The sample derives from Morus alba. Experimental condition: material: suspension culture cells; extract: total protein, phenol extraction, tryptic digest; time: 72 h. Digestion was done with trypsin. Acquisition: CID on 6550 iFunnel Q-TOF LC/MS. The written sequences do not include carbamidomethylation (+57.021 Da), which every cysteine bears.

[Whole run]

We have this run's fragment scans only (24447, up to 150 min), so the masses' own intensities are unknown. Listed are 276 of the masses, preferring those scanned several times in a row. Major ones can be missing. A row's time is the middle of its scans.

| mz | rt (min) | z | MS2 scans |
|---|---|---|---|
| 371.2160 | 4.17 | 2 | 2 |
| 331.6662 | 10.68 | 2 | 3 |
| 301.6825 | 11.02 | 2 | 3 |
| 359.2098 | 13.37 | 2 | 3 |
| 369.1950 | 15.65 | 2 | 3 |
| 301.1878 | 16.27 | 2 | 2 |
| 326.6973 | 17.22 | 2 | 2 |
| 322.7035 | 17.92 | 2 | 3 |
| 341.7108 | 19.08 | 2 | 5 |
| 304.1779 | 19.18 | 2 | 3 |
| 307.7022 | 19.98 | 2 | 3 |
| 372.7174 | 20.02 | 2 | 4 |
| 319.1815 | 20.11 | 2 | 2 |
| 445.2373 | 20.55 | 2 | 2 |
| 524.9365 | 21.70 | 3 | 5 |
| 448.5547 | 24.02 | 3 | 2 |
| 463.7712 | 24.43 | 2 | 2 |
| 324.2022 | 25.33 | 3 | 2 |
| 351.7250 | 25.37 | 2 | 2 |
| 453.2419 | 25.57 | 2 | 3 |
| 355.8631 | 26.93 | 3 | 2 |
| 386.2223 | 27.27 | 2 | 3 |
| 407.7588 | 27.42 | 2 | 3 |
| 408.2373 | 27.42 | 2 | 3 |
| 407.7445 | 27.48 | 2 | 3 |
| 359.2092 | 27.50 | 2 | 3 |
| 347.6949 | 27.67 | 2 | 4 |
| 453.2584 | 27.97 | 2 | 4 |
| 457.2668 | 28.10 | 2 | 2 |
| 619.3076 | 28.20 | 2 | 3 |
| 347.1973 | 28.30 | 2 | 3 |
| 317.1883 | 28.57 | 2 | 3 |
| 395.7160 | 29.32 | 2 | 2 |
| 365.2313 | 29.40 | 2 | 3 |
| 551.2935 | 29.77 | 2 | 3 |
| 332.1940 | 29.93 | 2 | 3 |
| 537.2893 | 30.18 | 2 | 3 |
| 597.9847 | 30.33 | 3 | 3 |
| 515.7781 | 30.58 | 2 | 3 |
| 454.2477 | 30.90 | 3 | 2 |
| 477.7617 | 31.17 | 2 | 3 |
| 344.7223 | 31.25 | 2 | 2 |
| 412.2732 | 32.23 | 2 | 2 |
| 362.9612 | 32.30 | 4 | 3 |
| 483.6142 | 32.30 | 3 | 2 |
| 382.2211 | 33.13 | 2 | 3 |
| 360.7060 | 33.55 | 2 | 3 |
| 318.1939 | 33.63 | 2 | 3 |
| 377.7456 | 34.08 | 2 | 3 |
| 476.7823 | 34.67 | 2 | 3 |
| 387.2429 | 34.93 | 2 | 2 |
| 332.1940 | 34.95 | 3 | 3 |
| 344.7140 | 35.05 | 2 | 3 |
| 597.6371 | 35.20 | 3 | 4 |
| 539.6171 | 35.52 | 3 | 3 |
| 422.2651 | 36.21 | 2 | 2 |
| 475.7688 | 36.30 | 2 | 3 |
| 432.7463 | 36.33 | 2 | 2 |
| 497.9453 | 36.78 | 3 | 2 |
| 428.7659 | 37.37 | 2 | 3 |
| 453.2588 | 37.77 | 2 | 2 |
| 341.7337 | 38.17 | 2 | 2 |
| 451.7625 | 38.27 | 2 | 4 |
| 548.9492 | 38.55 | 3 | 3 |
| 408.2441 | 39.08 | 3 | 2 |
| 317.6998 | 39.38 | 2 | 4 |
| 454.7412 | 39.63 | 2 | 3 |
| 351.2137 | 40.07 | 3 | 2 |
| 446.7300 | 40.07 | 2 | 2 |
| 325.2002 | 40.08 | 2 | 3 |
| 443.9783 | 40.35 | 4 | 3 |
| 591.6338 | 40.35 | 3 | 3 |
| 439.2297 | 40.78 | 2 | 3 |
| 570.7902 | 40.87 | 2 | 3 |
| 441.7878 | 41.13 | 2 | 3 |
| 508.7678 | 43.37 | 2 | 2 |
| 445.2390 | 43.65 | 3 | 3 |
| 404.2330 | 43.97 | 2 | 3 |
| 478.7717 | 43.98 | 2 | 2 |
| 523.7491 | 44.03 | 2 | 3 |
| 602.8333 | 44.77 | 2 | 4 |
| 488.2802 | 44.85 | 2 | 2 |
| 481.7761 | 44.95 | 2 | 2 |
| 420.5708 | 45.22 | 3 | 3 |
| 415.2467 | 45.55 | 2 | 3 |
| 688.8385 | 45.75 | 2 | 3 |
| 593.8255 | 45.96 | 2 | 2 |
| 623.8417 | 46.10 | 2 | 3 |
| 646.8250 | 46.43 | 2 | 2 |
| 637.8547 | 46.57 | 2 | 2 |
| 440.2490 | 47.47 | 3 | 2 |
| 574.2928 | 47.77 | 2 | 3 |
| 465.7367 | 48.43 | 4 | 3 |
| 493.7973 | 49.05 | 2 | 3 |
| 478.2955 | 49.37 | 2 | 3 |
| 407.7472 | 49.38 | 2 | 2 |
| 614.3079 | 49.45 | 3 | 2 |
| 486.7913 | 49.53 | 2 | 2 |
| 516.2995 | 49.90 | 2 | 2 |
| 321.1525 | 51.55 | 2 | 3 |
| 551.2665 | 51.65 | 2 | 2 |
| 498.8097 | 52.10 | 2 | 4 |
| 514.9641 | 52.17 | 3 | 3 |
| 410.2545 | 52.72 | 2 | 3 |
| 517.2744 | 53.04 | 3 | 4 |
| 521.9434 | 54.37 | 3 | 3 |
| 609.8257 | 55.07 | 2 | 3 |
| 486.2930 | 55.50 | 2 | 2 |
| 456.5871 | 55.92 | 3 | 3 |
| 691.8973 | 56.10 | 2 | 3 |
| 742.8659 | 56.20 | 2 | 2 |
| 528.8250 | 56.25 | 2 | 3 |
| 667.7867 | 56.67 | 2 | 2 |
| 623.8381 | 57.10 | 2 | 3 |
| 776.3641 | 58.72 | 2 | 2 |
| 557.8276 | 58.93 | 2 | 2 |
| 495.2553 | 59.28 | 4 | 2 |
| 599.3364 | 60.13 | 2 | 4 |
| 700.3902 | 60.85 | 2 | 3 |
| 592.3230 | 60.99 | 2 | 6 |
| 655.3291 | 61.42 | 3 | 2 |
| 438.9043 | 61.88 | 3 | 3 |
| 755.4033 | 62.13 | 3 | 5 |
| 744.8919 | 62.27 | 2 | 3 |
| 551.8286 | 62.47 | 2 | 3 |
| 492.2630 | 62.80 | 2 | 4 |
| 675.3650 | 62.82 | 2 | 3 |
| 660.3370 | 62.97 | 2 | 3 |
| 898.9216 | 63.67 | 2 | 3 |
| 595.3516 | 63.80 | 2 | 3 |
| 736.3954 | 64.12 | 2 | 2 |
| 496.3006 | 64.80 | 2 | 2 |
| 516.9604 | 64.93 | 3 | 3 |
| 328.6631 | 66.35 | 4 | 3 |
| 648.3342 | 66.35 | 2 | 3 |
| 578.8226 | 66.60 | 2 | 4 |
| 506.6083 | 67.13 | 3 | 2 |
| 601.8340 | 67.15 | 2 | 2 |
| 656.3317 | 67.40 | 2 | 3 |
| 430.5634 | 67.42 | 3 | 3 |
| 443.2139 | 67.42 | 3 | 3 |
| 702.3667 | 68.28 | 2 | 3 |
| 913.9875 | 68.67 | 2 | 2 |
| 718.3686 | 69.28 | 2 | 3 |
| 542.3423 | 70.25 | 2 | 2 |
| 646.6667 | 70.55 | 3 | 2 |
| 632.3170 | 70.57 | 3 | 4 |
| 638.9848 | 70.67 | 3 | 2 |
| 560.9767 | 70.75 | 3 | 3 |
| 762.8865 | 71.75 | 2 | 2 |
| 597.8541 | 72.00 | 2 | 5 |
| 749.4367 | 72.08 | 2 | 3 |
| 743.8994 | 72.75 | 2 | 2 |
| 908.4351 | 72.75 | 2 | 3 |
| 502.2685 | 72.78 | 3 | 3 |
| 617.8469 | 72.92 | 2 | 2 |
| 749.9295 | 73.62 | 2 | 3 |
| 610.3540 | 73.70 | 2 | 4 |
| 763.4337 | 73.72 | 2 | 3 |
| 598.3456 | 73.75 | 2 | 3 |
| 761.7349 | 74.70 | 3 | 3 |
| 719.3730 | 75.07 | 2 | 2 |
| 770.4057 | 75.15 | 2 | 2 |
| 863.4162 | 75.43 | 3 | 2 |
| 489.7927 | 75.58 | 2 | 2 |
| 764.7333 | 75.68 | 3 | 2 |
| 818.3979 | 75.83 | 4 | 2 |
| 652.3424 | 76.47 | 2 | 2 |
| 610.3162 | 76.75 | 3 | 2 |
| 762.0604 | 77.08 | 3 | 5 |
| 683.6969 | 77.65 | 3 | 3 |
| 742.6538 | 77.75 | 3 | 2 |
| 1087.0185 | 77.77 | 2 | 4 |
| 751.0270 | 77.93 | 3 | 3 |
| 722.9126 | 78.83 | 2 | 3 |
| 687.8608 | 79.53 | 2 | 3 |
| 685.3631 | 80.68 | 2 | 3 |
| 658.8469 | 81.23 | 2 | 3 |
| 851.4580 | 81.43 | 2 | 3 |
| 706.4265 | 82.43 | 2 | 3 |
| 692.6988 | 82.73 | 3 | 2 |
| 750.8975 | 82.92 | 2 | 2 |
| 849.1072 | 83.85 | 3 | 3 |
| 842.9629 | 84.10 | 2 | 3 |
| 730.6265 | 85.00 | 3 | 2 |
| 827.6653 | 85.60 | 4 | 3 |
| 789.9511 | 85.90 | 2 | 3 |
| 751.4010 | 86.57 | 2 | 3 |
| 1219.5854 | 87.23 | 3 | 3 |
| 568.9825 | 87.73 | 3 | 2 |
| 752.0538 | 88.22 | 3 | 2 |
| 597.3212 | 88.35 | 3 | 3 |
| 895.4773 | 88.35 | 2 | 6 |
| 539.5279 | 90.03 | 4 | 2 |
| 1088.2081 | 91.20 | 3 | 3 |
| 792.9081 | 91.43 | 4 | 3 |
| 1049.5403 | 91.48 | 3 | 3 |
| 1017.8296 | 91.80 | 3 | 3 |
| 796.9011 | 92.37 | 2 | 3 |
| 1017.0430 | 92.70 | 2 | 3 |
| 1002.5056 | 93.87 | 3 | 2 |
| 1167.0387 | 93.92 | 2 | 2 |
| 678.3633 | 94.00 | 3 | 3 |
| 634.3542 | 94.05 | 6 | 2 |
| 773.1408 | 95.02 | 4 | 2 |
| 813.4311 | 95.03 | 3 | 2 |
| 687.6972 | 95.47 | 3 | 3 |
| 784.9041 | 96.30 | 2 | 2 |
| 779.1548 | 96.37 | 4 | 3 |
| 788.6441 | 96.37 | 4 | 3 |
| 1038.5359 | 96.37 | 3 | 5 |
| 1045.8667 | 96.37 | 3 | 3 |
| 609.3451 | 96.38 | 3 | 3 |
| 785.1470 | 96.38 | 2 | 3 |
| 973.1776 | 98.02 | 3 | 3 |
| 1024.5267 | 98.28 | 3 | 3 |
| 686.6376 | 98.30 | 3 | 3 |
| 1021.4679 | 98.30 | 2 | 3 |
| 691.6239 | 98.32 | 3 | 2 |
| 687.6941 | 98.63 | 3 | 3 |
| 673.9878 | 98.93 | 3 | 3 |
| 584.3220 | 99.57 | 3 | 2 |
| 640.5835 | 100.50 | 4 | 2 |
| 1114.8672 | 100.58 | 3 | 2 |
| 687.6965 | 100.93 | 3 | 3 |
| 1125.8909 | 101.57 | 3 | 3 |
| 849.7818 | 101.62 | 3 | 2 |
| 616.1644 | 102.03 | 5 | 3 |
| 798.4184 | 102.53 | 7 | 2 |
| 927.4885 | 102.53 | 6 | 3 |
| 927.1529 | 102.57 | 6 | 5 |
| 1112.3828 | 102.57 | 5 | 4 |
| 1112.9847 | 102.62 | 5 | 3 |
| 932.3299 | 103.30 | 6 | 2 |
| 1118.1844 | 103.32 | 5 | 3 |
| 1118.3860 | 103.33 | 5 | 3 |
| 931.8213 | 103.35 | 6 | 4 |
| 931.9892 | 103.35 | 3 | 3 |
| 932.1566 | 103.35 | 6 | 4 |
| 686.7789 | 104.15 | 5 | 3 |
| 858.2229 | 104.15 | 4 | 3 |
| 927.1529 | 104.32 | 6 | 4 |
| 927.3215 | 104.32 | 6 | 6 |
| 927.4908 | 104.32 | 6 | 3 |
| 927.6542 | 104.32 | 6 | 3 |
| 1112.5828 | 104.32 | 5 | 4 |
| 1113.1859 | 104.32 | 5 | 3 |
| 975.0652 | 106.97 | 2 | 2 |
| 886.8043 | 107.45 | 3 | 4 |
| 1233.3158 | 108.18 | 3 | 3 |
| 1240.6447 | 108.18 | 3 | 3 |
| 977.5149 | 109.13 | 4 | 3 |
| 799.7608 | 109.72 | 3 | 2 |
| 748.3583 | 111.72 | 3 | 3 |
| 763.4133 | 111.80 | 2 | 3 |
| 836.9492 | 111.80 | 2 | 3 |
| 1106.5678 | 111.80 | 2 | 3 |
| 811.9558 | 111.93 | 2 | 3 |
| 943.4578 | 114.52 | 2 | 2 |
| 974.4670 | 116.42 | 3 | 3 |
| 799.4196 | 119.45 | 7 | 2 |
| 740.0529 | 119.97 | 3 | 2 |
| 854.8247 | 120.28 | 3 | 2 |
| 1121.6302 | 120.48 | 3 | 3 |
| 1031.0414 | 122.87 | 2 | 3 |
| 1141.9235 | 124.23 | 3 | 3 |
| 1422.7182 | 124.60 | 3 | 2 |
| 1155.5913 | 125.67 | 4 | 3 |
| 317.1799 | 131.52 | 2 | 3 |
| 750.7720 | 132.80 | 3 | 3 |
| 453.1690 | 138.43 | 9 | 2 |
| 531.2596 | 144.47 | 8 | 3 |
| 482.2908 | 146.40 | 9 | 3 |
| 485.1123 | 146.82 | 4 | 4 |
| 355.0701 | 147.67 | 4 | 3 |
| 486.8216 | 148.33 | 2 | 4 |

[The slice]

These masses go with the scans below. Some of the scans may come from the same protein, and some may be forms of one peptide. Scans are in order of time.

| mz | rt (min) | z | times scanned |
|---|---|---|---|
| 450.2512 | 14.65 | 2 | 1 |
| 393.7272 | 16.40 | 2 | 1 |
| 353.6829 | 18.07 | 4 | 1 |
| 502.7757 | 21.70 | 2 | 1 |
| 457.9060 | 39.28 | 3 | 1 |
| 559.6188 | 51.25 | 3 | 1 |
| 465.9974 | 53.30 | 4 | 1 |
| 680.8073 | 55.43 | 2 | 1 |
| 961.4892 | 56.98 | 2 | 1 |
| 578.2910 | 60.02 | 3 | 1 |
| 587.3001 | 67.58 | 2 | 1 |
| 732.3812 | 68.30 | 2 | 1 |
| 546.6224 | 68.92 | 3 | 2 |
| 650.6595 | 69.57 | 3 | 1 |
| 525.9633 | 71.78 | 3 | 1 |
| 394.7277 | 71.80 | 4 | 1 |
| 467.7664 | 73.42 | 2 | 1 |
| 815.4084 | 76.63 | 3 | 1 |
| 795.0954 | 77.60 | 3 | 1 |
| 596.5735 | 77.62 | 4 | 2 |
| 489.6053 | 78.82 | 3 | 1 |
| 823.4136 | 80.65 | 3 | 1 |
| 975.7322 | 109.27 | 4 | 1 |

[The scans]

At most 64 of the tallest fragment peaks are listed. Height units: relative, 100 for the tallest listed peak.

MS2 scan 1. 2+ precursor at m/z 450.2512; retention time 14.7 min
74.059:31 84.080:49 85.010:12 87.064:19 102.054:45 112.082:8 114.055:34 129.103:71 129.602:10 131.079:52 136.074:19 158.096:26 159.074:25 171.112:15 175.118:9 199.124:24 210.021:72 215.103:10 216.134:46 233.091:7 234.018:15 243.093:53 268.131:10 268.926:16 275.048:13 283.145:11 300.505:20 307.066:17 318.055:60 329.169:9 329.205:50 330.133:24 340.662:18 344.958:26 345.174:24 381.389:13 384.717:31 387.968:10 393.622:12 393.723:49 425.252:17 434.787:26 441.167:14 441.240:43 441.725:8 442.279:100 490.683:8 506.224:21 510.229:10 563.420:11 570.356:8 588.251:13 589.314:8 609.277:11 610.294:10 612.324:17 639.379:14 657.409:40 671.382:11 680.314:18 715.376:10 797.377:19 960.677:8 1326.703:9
Putative IDs:
  [+42.0106]-AESKPGLR (0.98)
Fragment matches: imm(K-NH3) 84.080, imm(E) 102.054, b1 114.055, y1 175.118, a2 215.103, b2 243.093, y6++ 329.205, b3 330.133, internal ESK 345.174, y7-H2O++ 384.717, y7++ 393.723, y4-NH3 425.252, precursor-H2O++ 441.240, y4 442.279, y6 657.409

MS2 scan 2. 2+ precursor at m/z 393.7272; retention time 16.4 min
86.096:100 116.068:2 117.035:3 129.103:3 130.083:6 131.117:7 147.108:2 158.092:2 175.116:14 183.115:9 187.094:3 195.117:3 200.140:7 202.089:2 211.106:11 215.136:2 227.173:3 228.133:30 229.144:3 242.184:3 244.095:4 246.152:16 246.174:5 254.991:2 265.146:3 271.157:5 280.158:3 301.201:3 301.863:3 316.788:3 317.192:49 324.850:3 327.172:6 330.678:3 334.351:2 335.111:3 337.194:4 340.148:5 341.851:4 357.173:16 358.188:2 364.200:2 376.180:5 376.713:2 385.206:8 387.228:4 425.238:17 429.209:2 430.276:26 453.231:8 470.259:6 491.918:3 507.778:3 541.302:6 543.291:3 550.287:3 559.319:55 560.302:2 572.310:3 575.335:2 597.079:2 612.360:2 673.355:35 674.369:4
Putative IDs:
  LNEIAAR (0.99)
Fragment matches: imm(L/I) 86.096, y1-NH3 158.092, y1 175.116, a2 200.140, b2-NH3 211.106, b2 228.133, y2 246.152, y5-H2O++ 271.157, y5++ 280.158, y3 317.192, b3-NH3 340.148, b3 357.173, precursor-NH3++ 385.206, y4 430.276, b4-NH3 453.231, b4 470.259, b5 541.302, y5 559.319, y6 673.355

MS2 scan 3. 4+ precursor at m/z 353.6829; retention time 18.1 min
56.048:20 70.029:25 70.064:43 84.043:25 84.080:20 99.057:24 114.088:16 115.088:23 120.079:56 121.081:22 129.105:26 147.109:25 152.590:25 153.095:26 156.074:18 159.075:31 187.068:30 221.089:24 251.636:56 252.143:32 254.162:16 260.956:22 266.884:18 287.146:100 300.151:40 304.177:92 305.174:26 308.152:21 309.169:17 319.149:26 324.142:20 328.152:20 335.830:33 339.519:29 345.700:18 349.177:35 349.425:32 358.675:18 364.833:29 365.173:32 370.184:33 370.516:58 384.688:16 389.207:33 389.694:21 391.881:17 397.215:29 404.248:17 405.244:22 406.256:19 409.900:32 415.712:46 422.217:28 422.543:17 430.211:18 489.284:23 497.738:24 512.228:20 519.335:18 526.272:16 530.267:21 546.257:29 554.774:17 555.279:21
Putative IDs:
  FRPENLEHNQK (0.90)
Fragment matches: imm(P) 70.064, imm(E-H2O) 84.043, imm(K-NH3) 84.080, imm(F) 120.079, b2++ 152.590, b2-NH3 287.146, b2 304.177, precursor-H2O++++ 349.177, precursor-NH3++++ 349.425, y9+++ 370.184, y3 389.207, y10+++ 422.217, b10+++ 422.543, y8-NH3++ 497.738, y4 526.272, b4 530.267, y9-NH3++ 546.257, y9++ 554.774, y9++ isotope 555.279

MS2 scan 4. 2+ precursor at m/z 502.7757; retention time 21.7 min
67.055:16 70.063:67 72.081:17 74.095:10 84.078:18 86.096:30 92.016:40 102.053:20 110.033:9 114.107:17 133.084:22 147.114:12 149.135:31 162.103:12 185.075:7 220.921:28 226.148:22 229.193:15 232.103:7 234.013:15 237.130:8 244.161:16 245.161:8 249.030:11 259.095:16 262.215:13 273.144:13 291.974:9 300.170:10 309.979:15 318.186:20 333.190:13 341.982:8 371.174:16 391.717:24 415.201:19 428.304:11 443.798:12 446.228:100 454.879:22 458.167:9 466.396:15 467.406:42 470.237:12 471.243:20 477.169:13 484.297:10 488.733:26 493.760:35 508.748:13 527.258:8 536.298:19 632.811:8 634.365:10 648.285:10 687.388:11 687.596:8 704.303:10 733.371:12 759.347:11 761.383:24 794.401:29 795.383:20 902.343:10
Putative IDs:
  IPCVGPHPK (0.90)
Fragment matches: imm(P) 70.063, imm(V) 72.081, imm(L/I) 86.096, y1 147.114, y2 244.161, b3 371.174, y8++ 446.228, b4 470.237, precursor-H2O++ 493.760, b5 527.258, y6 634.365, b7 761.383, y7 794.401

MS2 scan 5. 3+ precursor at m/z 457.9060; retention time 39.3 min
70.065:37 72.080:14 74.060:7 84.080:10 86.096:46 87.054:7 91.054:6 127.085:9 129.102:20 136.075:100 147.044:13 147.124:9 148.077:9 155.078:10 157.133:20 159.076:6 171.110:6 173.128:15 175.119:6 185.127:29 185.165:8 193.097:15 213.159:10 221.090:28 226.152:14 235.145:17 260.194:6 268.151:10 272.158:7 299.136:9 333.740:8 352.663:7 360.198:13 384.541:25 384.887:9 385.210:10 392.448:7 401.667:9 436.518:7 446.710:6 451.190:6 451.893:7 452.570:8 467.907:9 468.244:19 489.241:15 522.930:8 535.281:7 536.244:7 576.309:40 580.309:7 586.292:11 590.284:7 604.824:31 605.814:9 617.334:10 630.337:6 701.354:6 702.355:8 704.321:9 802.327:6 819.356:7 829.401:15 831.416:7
Putative IDs:
  YGPPKPDPEMIK (0.98)
Fragment matches: imm(P) 70.065, y1++ 74.060, imm(K-NH3) 84.080, imm(L/I) 86.096, y1-H2O 129.102, imm(Y) 136.075, a2 193.097, b2 221.090, y2 260.194, y10+++ 384.541, precursor-H2O+++ 451.893, y10++ 576.309, y11++ 604.824, y5 617.334, y7 829.401

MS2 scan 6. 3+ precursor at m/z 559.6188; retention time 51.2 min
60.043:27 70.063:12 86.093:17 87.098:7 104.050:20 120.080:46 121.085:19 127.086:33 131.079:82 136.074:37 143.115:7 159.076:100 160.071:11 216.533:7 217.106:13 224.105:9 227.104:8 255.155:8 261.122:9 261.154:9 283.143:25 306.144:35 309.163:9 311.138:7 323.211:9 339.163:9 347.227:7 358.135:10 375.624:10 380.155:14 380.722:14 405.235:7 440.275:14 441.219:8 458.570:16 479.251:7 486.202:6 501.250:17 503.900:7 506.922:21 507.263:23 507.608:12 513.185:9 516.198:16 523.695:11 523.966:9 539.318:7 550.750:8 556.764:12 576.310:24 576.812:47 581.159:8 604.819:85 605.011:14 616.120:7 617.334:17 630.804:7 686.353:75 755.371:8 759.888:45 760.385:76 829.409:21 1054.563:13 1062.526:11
Compared with scan 5, the neutral mass is about 305.14 Da heavier. Shared peaks include that scan's y5, y7, y10++ and y11++.
Putative IDs:
  SAFYGPPKPDPEMIK (0.99)
Fragment matches: imm(P) 70.063, imm(M) 104.050, imm(F) 120.080, a2 131.079, imm(Y) 136.074, b2 159.076, internal PE 227.104, internal FY-CO 283.143, b3 306.144, internal FY 311.138, y8++ 479.251, y13+++ 506.922, y10++ 576.310, y11++ 604.819, y5 617.334, y12++ 686.353, y13++ 759.888, y13++ isotope 760.385, y7 829.409, y9 1054.563

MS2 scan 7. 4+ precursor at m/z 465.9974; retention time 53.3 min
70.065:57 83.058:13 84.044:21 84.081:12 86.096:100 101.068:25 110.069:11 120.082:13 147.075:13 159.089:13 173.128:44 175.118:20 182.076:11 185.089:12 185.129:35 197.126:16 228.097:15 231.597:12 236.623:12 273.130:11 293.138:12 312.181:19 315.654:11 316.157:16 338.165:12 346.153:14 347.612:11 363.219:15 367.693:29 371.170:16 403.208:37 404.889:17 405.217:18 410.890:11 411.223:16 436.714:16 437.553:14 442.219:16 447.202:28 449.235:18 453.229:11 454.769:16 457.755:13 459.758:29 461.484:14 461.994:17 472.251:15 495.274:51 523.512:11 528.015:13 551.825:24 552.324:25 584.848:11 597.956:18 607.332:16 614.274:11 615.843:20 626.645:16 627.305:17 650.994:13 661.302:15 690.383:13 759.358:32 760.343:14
Putative IDs:
  KGCTPSQLALAWVHHR (0.99)
Fragment matches: imm(P) 70.065, imm(Q-NH3) 84.044, imm(K-NH3) 84.081, imm(L/I) 86.096, imm(H) 110.069, imm(W) 159.089, y1 175.118, internal LA 185.129, y2 312.181, b3 346.153, y5++ 367.693, b7-H2O++ 371.170, y6++ 403.208, b8++ 436.714, b4 447.202, y3 449.235, y7++ 459.758, y8++ 495.274, y9++ 551.825, y9++ isotope 552.324, y10-NH3++ 607.332, y10++ 615.843, b7 759.358

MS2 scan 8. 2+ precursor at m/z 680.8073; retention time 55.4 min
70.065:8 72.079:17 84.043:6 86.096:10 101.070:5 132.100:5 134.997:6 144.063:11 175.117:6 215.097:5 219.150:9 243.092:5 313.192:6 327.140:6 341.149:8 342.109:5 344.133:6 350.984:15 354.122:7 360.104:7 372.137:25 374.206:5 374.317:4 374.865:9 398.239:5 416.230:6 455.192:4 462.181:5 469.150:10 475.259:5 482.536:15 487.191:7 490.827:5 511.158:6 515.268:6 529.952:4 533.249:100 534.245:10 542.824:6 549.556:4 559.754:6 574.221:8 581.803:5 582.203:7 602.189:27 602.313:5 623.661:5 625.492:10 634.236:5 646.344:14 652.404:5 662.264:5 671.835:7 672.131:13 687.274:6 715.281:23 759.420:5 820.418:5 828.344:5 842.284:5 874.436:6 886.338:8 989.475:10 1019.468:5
Putative IDs:
  [+27.9949]-DVEDDIIPTCR (0.85)
  anything else (0.15)
Fragment matches: imm(P) 70.065, imm(V) 72.079, imm(E-H2O) 84.043, imm(L/I) 86.096, y1 175.117, internal EDD 360.104, b3 372.137, b4-H2O 469.150, y4 533.249, y9++ 559.754, b5 602.189, y5 646.344, b6 715.281, y6 759.420, y7 874.436, y8 989.475

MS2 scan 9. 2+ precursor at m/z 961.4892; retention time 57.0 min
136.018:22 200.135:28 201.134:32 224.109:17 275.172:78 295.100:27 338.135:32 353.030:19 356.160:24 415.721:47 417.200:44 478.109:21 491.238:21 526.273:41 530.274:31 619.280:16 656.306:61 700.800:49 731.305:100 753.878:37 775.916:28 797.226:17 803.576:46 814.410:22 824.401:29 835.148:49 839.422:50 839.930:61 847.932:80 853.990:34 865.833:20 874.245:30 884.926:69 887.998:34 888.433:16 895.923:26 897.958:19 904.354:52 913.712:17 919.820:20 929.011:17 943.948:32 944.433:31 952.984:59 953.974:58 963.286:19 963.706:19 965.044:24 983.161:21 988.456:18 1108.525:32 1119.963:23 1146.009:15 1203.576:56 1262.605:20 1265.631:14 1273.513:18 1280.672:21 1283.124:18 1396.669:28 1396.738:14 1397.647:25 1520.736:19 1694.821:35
Putative IDs:
  NLPWFRPENLEHNQK (0.90)
Fragment matches: y2 275.172, y4 526.273, internal FRPE 530.274, b13++ 824.401, y13-NH3++ 839.422, y13-NH3++ isotope 839.930, y13++ 847.932, b14++ 888.433, precursor-NH3++ 952.984, y9 1108.525, y13 1694.821

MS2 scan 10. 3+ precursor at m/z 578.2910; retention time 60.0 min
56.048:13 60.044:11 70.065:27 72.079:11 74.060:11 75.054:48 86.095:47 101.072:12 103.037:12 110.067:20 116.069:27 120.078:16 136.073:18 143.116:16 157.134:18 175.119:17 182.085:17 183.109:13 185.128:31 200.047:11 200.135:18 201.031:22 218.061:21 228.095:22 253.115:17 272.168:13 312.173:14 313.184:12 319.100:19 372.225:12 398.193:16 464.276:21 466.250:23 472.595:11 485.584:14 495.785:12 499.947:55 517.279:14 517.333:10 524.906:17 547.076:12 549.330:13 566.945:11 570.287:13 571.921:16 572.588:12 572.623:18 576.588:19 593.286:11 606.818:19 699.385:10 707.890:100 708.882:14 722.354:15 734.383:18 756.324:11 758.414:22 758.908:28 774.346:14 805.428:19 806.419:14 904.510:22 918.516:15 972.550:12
Putative IDs:
  GCTPSQLALAWVHHR (0.90)
Fragment matches: imm(S) 60.044, imm(P) 70.065, imm(V) 72.079, imm(T) 74.060, imm(L/I) 86.095, imm(Q) 101.072, y1 175.119, b2-H2O 200.047, b2 218.061, y2 312.173, precursor-NH3+++ 572.623, y12-NH3++ 699.385, y12++ 707.890, y5 734.383, y13++ 758.414, y6 805.428, y7 918.516

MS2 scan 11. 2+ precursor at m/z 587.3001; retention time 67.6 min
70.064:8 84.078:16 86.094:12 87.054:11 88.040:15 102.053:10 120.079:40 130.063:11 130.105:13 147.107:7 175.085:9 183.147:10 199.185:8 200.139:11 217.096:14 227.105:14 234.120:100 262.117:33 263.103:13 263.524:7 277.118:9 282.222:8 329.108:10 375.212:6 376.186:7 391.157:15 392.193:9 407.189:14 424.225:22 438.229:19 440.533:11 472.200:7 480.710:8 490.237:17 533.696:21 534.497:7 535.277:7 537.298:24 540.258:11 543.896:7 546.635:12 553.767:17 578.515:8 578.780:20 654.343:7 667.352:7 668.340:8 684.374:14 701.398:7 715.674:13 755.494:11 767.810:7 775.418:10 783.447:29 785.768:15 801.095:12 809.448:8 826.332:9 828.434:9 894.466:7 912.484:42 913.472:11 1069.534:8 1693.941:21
Putative IDs:
  NFEVFLNYK (0.99)
Fragment matches: imm(L/I) 86.094, a1 87.054, imm(F) 120.079, a2 234.120, b2 262.117, internal FE 277.118, internal FEV 376.186, b3 391.157, y3-NH3 407.189, y3 424.225, b4 490.237, y4 537.298, precursor-NH3++ 578.780, y5-NH3 667.352, y5 684.374, y6 783.447, y7-H2O 894.466, y7 912.484

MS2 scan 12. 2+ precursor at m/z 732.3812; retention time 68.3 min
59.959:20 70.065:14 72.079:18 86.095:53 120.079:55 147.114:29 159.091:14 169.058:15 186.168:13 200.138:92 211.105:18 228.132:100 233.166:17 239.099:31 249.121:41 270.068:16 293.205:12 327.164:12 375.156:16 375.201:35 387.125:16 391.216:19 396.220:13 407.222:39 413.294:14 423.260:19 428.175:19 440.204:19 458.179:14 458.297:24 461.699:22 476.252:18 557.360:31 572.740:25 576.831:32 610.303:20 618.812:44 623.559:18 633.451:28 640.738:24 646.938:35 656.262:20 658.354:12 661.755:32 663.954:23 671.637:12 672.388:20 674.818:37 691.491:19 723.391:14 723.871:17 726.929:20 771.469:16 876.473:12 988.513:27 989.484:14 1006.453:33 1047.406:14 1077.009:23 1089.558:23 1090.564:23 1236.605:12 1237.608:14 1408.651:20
Putative IDs:
  NLFTGCVDVPLTK (0.99)
Fragment matches: imm(P) 70.065, imm(V) 72.079, imm(L/I) 86.095, imm(F) 120.079, y1 147.114, a2 200.138, b2-NH3 211.105, b2 228.132, internal FT 249.121, b3 375.201, y4 458.297, b4 476.252, y5 557.360, y11-NH3++ 610.303, y11++ 618.812, y6 672.388, precursor-NH3++ 723.871, y7 771.469, y9 988.513, b9 1006.453, y10 1089.558, y10 isotope 1090.564, y11 1236.605, y11 isotope 1237.608

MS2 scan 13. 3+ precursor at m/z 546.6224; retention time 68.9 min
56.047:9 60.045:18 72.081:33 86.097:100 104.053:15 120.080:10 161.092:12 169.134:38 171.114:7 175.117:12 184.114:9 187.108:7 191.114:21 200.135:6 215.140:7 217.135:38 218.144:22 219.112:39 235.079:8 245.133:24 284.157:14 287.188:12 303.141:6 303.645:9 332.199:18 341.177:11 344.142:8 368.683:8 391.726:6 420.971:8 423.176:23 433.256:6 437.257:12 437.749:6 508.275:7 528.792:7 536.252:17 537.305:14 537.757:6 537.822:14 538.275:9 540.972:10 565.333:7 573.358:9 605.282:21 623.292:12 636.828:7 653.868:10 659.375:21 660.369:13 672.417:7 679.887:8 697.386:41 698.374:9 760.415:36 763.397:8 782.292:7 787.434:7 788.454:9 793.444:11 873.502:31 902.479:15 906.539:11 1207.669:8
Putative IDs:
  HNGNISLDDVIEIAK (0.90)
Fragment matches: imm(S) 60.045, imm(V) 72.081, imm(L/I) 86.097, b2-NH3 235.079, y5++ 287.188, b6-H2O++ 303.141, internal LDD 344.142, b7++ 368.683, b4 423.176, b5 536.252, y5 573.358, b6-H2O 605.282, b6 623.292, y6 672.417, y8 902.479

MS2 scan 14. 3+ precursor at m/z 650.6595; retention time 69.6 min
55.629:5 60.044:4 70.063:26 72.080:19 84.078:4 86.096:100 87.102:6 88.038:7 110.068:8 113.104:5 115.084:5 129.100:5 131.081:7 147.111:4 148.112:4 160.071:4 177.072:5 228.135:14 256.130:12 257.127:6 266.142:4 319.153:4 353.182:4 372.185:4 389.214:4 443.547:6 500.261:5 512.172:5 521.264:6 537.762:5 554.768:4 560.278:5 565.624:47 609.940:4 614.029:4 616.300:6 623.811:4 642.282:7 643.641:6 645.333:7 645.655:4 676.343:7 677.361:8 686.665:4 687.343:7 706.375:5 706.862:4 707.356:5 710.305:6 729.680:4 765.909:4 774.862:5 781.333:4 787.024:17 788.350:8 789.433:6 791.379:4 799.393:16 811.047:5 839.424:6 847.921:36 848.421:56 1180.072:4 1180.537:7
Putative IDs:
  [+27.9949]-NLPWFRPENLEHNQK (0.35)
  anything else (0.65)
Fragment matches: imm(P) 70.063, imm(L/I) 86.096, y1 147.111, a2 228.135, b2 256.130, y5-H2O++ 319.153, b3 353.182, y3-NH3 372.185, y3 389.214, y9++ 554.768, y10-H2O++ 623.811, y12++ 799.393, y13-NH3++ 839.424, y13++ 847.921, y13++ isotope 848.421

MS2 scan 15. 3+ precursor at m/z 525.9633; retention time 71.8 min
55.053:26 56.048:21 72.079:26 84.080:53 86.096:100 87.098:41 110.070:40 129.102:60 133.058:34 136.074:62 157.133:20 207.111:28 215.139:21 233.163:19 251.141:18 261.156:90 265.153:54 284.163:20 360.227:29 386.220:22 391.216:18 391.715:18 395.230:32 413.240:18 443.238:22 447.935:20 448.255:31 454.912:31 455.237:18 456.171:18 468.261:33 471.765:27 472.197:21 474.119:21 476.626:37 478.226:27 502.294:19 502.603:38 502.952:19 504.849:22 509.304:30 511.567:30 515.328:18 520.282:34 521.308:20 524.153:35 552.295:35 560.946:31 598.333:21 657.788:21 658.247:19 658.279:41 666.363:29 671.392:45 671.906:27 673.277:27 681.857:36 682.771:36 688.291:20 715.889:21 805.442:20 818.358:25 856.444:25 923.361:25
Putative IDs:
  AYKDTLLHLGGLFK (0.90)
Fragment matches: imm(K-NH3) 84.080, imm(L/I) 86.096, imm(H) 110.070, y1-H2O 129.102, imm(Y) 136.074, a2 207.111, y5++ 261.156, y7++ 386.220, y12+++ 447.935, b4 478.226, precursor-NH3+++ 520.282, y5 521.308, y11-H2O++ 598.333, y12++ 671.392, b7 805.442

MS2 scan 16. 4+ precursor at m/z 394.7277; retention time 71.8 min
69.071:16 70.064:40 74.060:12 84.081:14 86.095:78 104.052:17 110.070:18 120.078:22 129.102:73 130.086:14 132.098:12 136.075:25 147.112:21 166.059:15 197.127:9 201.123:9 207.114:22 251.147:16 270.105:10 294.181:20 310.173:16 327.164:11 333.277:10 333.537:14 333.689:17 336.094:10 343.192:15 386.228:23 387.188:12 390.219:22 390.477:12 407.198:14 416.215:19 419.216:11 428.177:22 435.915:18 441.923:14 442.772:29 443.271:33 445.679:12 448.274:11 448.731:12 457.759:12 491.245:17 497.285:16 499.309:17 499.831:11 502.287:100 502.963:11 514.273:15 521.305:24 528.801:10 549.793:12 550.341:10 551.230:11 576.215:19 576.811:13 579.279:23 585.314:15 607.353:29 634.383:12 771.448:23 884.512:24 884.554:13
Putative IDs:
  AYKDTLLHLGGLFK (0.99)
Fragment matches: y1++ 74.060, imm(K-NH3) 84.081, imm(L/I) 86.095, imm(H) 110.070, imm(F) 120.078, y1-H2O 129.102, y1-NH3 130.086, imm(Y) 136.075, y1 147.112, a2 207.114, internal LH 251.147, y2 294.181, y7++ 386.228, precursor-H2O++++ 390.219, precursor-NH3++++ 390.477, y8++ 442.772, y8++ isotope 443.271, y9++ 499.309, y13+++ 502.287, y5 521.305, b11-NH3++ 576.811, b5 579.279, b11++ 585.314, y11++ 607.353, y6 634.383, y7 771.448

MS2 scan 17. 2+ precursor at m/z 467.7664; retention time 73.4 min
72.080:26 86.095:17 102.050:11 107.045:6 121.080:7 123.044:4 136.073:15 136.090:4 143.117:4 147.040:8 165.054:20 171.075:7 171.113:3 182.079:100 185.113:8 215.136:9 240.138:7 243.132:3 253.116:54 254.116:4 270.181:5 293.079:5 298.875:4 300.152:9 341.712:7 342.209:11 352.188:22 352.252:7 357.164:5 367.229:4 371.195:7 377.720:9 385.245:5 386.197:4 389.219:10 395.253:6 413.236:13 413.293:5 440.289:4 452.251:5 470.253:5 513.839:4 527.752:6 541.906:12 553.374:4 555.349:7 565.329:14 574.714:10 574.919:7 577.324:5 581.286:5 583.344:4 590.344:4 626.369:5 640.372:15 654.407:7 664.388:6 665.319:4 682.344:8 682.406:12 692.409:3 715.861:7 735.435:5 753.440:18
Putative IDs:
  ELGIGIVAY (0.99)
Fragment matches: imm(V) 72.080, imm(L/I) 86.095, imm(Y) 136.073, internal LG-CO 143.117, internal LG 171.113, y1 182.079, a2 215.136, b2 243.132, y2 253.116, internal GIV 270.181, b3 300.152, y3 352.188, b4 413.236, b5-H2O 452.251, b5 470.253, a6 555.349, b6-H2O 565.329, b6 583.344, b7-H2O 664.388, b7 682.406, y7 692.409, b8-H2O 735.435, b8 753.440

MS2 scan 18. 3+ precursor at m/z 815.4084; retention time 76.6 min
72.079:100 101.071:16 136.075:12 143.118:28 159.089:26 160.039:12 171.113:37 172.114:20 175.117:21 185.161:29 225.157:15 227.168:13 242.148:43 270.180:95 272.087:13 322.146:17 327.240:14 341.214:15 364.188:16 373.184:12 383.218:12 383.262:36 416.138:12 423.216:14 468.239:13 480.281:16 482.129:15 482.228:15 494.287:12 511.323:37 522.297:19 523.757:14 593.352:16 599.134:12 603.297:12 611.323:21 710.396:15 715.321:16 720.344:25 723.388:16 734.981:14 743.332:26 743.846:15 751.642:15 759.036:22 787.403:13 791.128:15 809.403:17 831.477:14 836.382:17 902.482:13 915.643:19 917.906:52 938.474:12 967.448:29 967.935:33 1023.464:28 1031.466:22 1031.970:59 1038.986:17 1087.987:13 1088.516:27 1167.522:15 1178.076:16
Putative IDs:
  VAVLQVYWGDCSQDLVVEAHR (0.99)
Fragment matches: imm(V) 72.079, imm(Q) 101.071, imm(Y) 136.075, a2 143.118, imm(W) 159.089, b2 171.113, y1 175.117, internal LQ 242.148, b3 270.180, internal VLQ 341.214, y3 383.218, b4 383.262, b5 511.323, y5 611.323, y6 710.396, y13++ 743.332, precursor-H2O+++ 809.403, y14++ 836.382, y15++ 917.906, y16++ 967.448, y17++ 1031.466

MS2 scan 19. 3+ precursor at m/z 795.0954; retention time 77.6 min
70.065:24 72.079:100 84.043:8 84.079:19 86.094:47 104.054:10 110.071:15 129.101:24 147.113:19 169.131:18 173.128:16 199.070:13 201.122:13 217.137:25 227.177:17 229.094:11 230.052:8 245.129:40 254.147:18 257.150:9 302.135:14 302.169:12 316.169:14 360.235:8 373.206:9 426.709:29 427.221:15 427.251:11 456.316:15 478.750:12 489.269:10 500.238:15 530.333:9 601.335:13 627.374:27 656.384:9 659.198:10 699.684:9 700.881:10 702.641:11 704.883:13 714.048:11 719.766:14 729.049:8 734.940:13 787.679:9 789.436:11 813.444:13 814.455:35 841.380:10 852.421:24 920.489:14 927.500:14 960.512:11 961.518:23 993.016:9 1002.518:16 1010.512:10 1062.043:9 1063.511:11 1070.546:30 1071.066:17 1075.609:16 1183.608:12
Putative IDs:
  SLTDKPFGVGVVLAFPHEENVK (0.90)
Fragment matches: imm(P) 70.065, imm(V) 72.079, imm(E-H2O) 84.043, imm(K-NH3) 84.079, imm(L/I) 86.094, imm(H) 110.071, y1-H2O 129.101, y1 147.113, a2 173.128, b2 201.122, b3 302.169, y7++ 426.709, y4 489.269, y7 852.421, b9-H2O 927.500, b10 1002.518, y9 1070.546, y10 1183.608
Likely interfering peptide: VTAELLFGADNPVIK, charge 2, m/z 793.94; its peaks: y4 456.316, b6 627.374, y8 813.444, y9 960.512

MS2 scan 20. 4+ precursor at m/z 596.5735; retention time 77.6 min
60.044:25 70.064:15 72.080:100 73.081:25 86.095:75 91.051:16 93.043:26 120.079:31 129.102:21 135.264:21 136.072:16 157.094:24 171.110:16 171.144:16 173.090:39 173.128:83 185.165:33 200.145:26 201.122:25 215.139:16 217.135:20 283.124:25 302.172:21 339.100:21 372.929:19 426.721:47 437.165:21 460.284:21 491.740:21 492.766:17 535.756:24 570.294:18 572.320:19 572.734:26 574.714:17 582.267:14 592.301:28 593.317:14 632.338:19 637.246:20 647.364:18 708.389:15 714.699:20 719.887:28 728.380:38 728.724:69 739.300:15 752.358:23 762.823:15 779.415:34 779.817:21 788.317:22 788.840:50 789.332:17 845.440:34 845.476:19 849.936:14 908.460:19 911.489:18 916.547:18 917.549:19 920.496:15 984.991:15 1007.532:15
Putative IDs:
  SLTDKPFGVGVVLAFPHEENVK (0.90)
Fragment matches: a1 60.044, imm(P) 70.064, imm(V) 72.080, imm(L/I) 86.095, imm(F) 120.079, y1-H2O 129.102, a2 173.128, b2 201.122, b3 302.172, y7++ 426.721, y8-NH3++ 491.740, b10-H2O++ 492.766, y10++ 592.301, b18+++ 632.338, y13++ 719.887, y20+++ 728.380, y17-NH3++ 911.489

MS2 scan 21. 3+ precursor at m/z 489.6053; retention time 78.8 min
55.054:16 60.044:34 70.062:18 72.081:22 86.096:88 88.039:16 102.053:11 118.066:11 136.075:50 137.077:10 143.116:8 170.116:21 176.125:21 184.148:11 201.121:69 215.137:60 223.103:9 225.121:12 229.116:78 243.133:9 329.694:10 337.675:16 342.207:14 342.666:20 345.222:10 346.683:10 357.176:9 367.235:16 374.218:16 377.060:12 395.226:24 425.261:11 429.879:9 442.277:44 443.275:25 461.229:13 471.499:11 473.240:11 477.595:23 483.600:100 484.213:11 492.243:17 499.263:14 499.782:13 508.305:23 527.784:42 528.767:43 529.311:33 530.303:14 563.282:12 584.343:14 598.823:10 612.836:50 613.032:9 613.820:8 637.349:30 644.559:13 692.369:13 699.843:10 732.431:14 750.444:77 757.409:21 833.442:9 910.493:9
Putative IDs: no confident match

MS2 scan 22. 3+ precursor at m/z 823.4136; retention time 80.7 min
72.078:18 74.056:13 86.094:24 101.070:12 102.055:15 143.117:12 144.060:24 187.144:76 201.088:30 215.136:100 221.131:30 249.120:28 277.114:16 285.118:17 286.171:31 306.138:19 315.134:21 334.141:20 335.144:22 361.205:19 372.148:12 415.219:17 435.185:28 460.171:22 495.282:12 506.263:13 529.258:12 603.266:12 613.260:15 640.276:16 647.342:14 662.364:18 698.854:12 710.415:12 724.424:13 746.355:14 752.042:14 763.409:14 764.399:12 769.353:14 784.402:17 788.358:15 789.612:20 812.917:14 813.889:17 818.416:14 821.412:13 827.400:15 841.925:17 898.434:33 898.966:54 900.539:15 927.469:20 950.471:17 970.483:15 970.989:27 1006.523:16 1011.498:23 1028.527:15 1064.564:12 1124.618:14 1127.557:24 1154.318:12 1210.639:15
Putative IDs:
  TLAENSGLDTQDVIIALTGEHDR (0.99)
Fragment matches: imm(V) 72.078, imm(L/I) 86.094, imm(Q) 101.070, imm(E) 102.055, a2 187.144, b2 215.136, b3 286.171, b4 415.219, y9++ 506.263, b5 529.258, y5 613.260, y14++ 784.402, y7 827.400, y15++ 841.925, y8 898.434, y18++ 970.483, y18++ isotope 970.989, y10 1124.618, y21++ 1127.557

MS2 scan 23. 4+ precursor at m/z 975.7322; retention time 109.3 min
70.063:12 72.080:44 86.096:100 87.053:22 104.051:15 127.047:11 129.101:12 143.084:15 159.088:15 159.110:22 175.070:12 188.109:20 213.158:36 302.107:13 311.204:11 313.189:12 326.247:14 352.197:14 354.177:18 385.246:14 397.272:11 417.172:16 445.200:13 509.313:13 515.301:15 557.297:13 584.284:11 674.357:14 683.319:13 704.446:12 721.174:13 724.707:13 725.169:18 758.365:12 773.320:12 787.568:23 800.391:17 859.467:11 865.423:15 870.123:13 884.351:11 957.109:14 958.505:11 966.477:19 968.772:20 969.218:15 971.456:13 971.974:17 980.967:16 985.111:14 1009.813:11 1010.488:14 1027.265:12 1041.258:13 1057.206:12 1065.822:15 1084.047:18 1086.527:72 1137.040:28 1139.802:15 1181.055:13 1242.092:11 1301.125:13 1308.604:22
Putative IDs:
  LVLACGGEALNSVDDLTPDCLGWAGLVYEHVLGEEK (0.60)
  anything else (0.40)
Fragment matches: imm(P) 70.063, imm(V) 72.080, imm(L/I) 86.096, y1-H2O 129.101, imm(W) 159.088, b2 213.158, b3 326.247, b4 397.272, y4-NH3 445.200, y5-H2O 557.297, y6 674.357, y20+++ 758.365, b8 800.391, precursor-NH3++++ 971.456, y17-NH3++ 971.974, y27+++ 1010.488, y19++ 1086.527, y20++ 1137.040, y22-H2O++ 1242.092, y23++ 1308.604

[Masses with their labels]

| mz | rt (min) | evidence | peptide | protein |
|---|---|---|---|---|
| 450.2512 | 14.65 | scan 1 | [+42.0106]-AESKPGLR | Single-stranded DNA binding protein Ssb-like OB fold domain-containing protein (W9RCR1) |
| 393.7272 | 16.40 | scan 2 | LNEIAAR | NADP-dependent oxidoreductase domain-containing protein (W9QJ44) |
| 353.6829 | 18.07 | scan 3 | FRPENLEHNQK | NADP-dependent oxidoreductase domain-containing protein (W9QJ44) |
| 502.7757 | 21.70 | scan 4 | IPCVGPHPK | a variant or close relative of phosphoenolpyruvate carboxykinase (ATP) (W9RZL3) |
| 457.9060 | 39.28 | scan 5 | YGPPKPDPEMIK | NADP-dependent oxidoreductase domain-containing protein (W9QJ44) |
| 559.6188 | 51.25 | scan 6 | SAFYGPPKPDPEMIK | NADP-dependent oxidoreductase domain-containing protein (W9QJ44) |
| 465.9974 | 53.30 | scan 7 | KGCTPSQLALAWVHHR | NADP-dependent oxidoreductase domain-containing protein (W9QJ44) |
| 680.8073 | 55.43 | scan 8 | [+27.9949]-DVEDDIIPTCR | NADP-dependent oxidoreductase domain-containing protein (W9QJ44) |
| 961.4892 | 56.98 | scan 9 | NLPWFRPENLEHNQK | NADP-dependent oxidoreductase domain-containing protein (W9QJ44) |
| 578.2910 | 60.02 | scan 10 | GCTPSQLALAWVHHR | NADP-dependent oxidoreductase domain-containing protein (W9QJ44) |
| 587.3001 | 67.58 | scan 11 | NFEVFLNYK | phosphoenolpyruvate carboxykinase (ATP) (W9RZL3) |
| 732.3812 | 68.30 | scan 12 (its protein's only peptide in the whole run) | NLFTGCVDVPLTK | phosphoglycerate mutase (2,3-diphosphoglycerate-dependent) (W9QVZ8) (rests on one peptide) |
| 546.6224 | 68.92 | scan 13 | HNGNISLDDVIEIAK | 60S ribosomal protein L12 (W9R6G5) |
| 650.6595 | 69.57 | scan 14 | [+27.9949]-NLPWFRPENLEHNQK (only a guess) | NADP-dependent oxidoreductase domain-containing protein (W9QJ44), if the peptide is right |
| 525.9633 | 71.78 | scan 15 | AYKDTLLHLGGLFK | phosphoenolpyruvate carboxykinase (ATP) (W9RZL3) |
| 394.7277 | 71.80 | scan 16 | AYKDTLLHLGGLFK | phosphoenolpyruvate carboxykinase (ATP) (W9RZL3) |
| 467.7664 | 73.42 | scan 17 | ELGIGIVAY | NADP-dependent oxidoreductase domain-containing protein (W9QJ44) |
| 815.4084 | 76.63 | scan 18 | VAVLQVYWGDCSQDLVVEAHR | Putative nitronate monooxygenase (W9SAP4) |
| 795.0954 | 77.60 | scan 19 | SLTDKPFGVGVVLAFPHEENVK | Putative nitronate monooxygenase (W9SAP4) |
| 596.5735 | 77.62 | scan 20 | SLTDKPFGVGVVLAFPHEENVK | Putative nitronate monooxygenase (W9SAP4) |
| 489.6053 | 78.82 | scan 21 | unknown | - |
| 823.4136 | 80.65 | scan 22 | TLAENSGLDTQDVIIALTGEHDR | T-complex protein 1 subunit zeta (W9SBA0) |
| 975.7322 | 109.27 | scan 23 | LVLACGGEALNSVDDLTPDCLGWAGLVYEHVLGEEK (uncertain) | T-complex protein 1 subunit zeta (W9SBA0), if the peptide is right |

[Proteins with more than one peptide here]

- Scans 2, 3, 5, 6, 7, 8, 9, 10 and 17: 9 peptides of NADP-dependent oxidoreductase domain-containing protein (L484_022319, W9QJ44, Morus notabilis). These scans cover residues 30-44, 190-209, 235-249 and 254-276 of its 344 residues. Scan 14 may belong here too.
- Scans 4, 11, 15 and 16: 3 peptides of phosphoenolpyruvate carboxykinase (ATP) (L484_025529, W9RZL3, Morus notabilis) or of its close relatives.
- Scans 18, 19 and 20: 2 peptides of Putative nitronate monooxygenase (L484_010808, W9SAP4, Morus notabilis). These scans cover residues 60-81 and 88-108 of its 332 residues.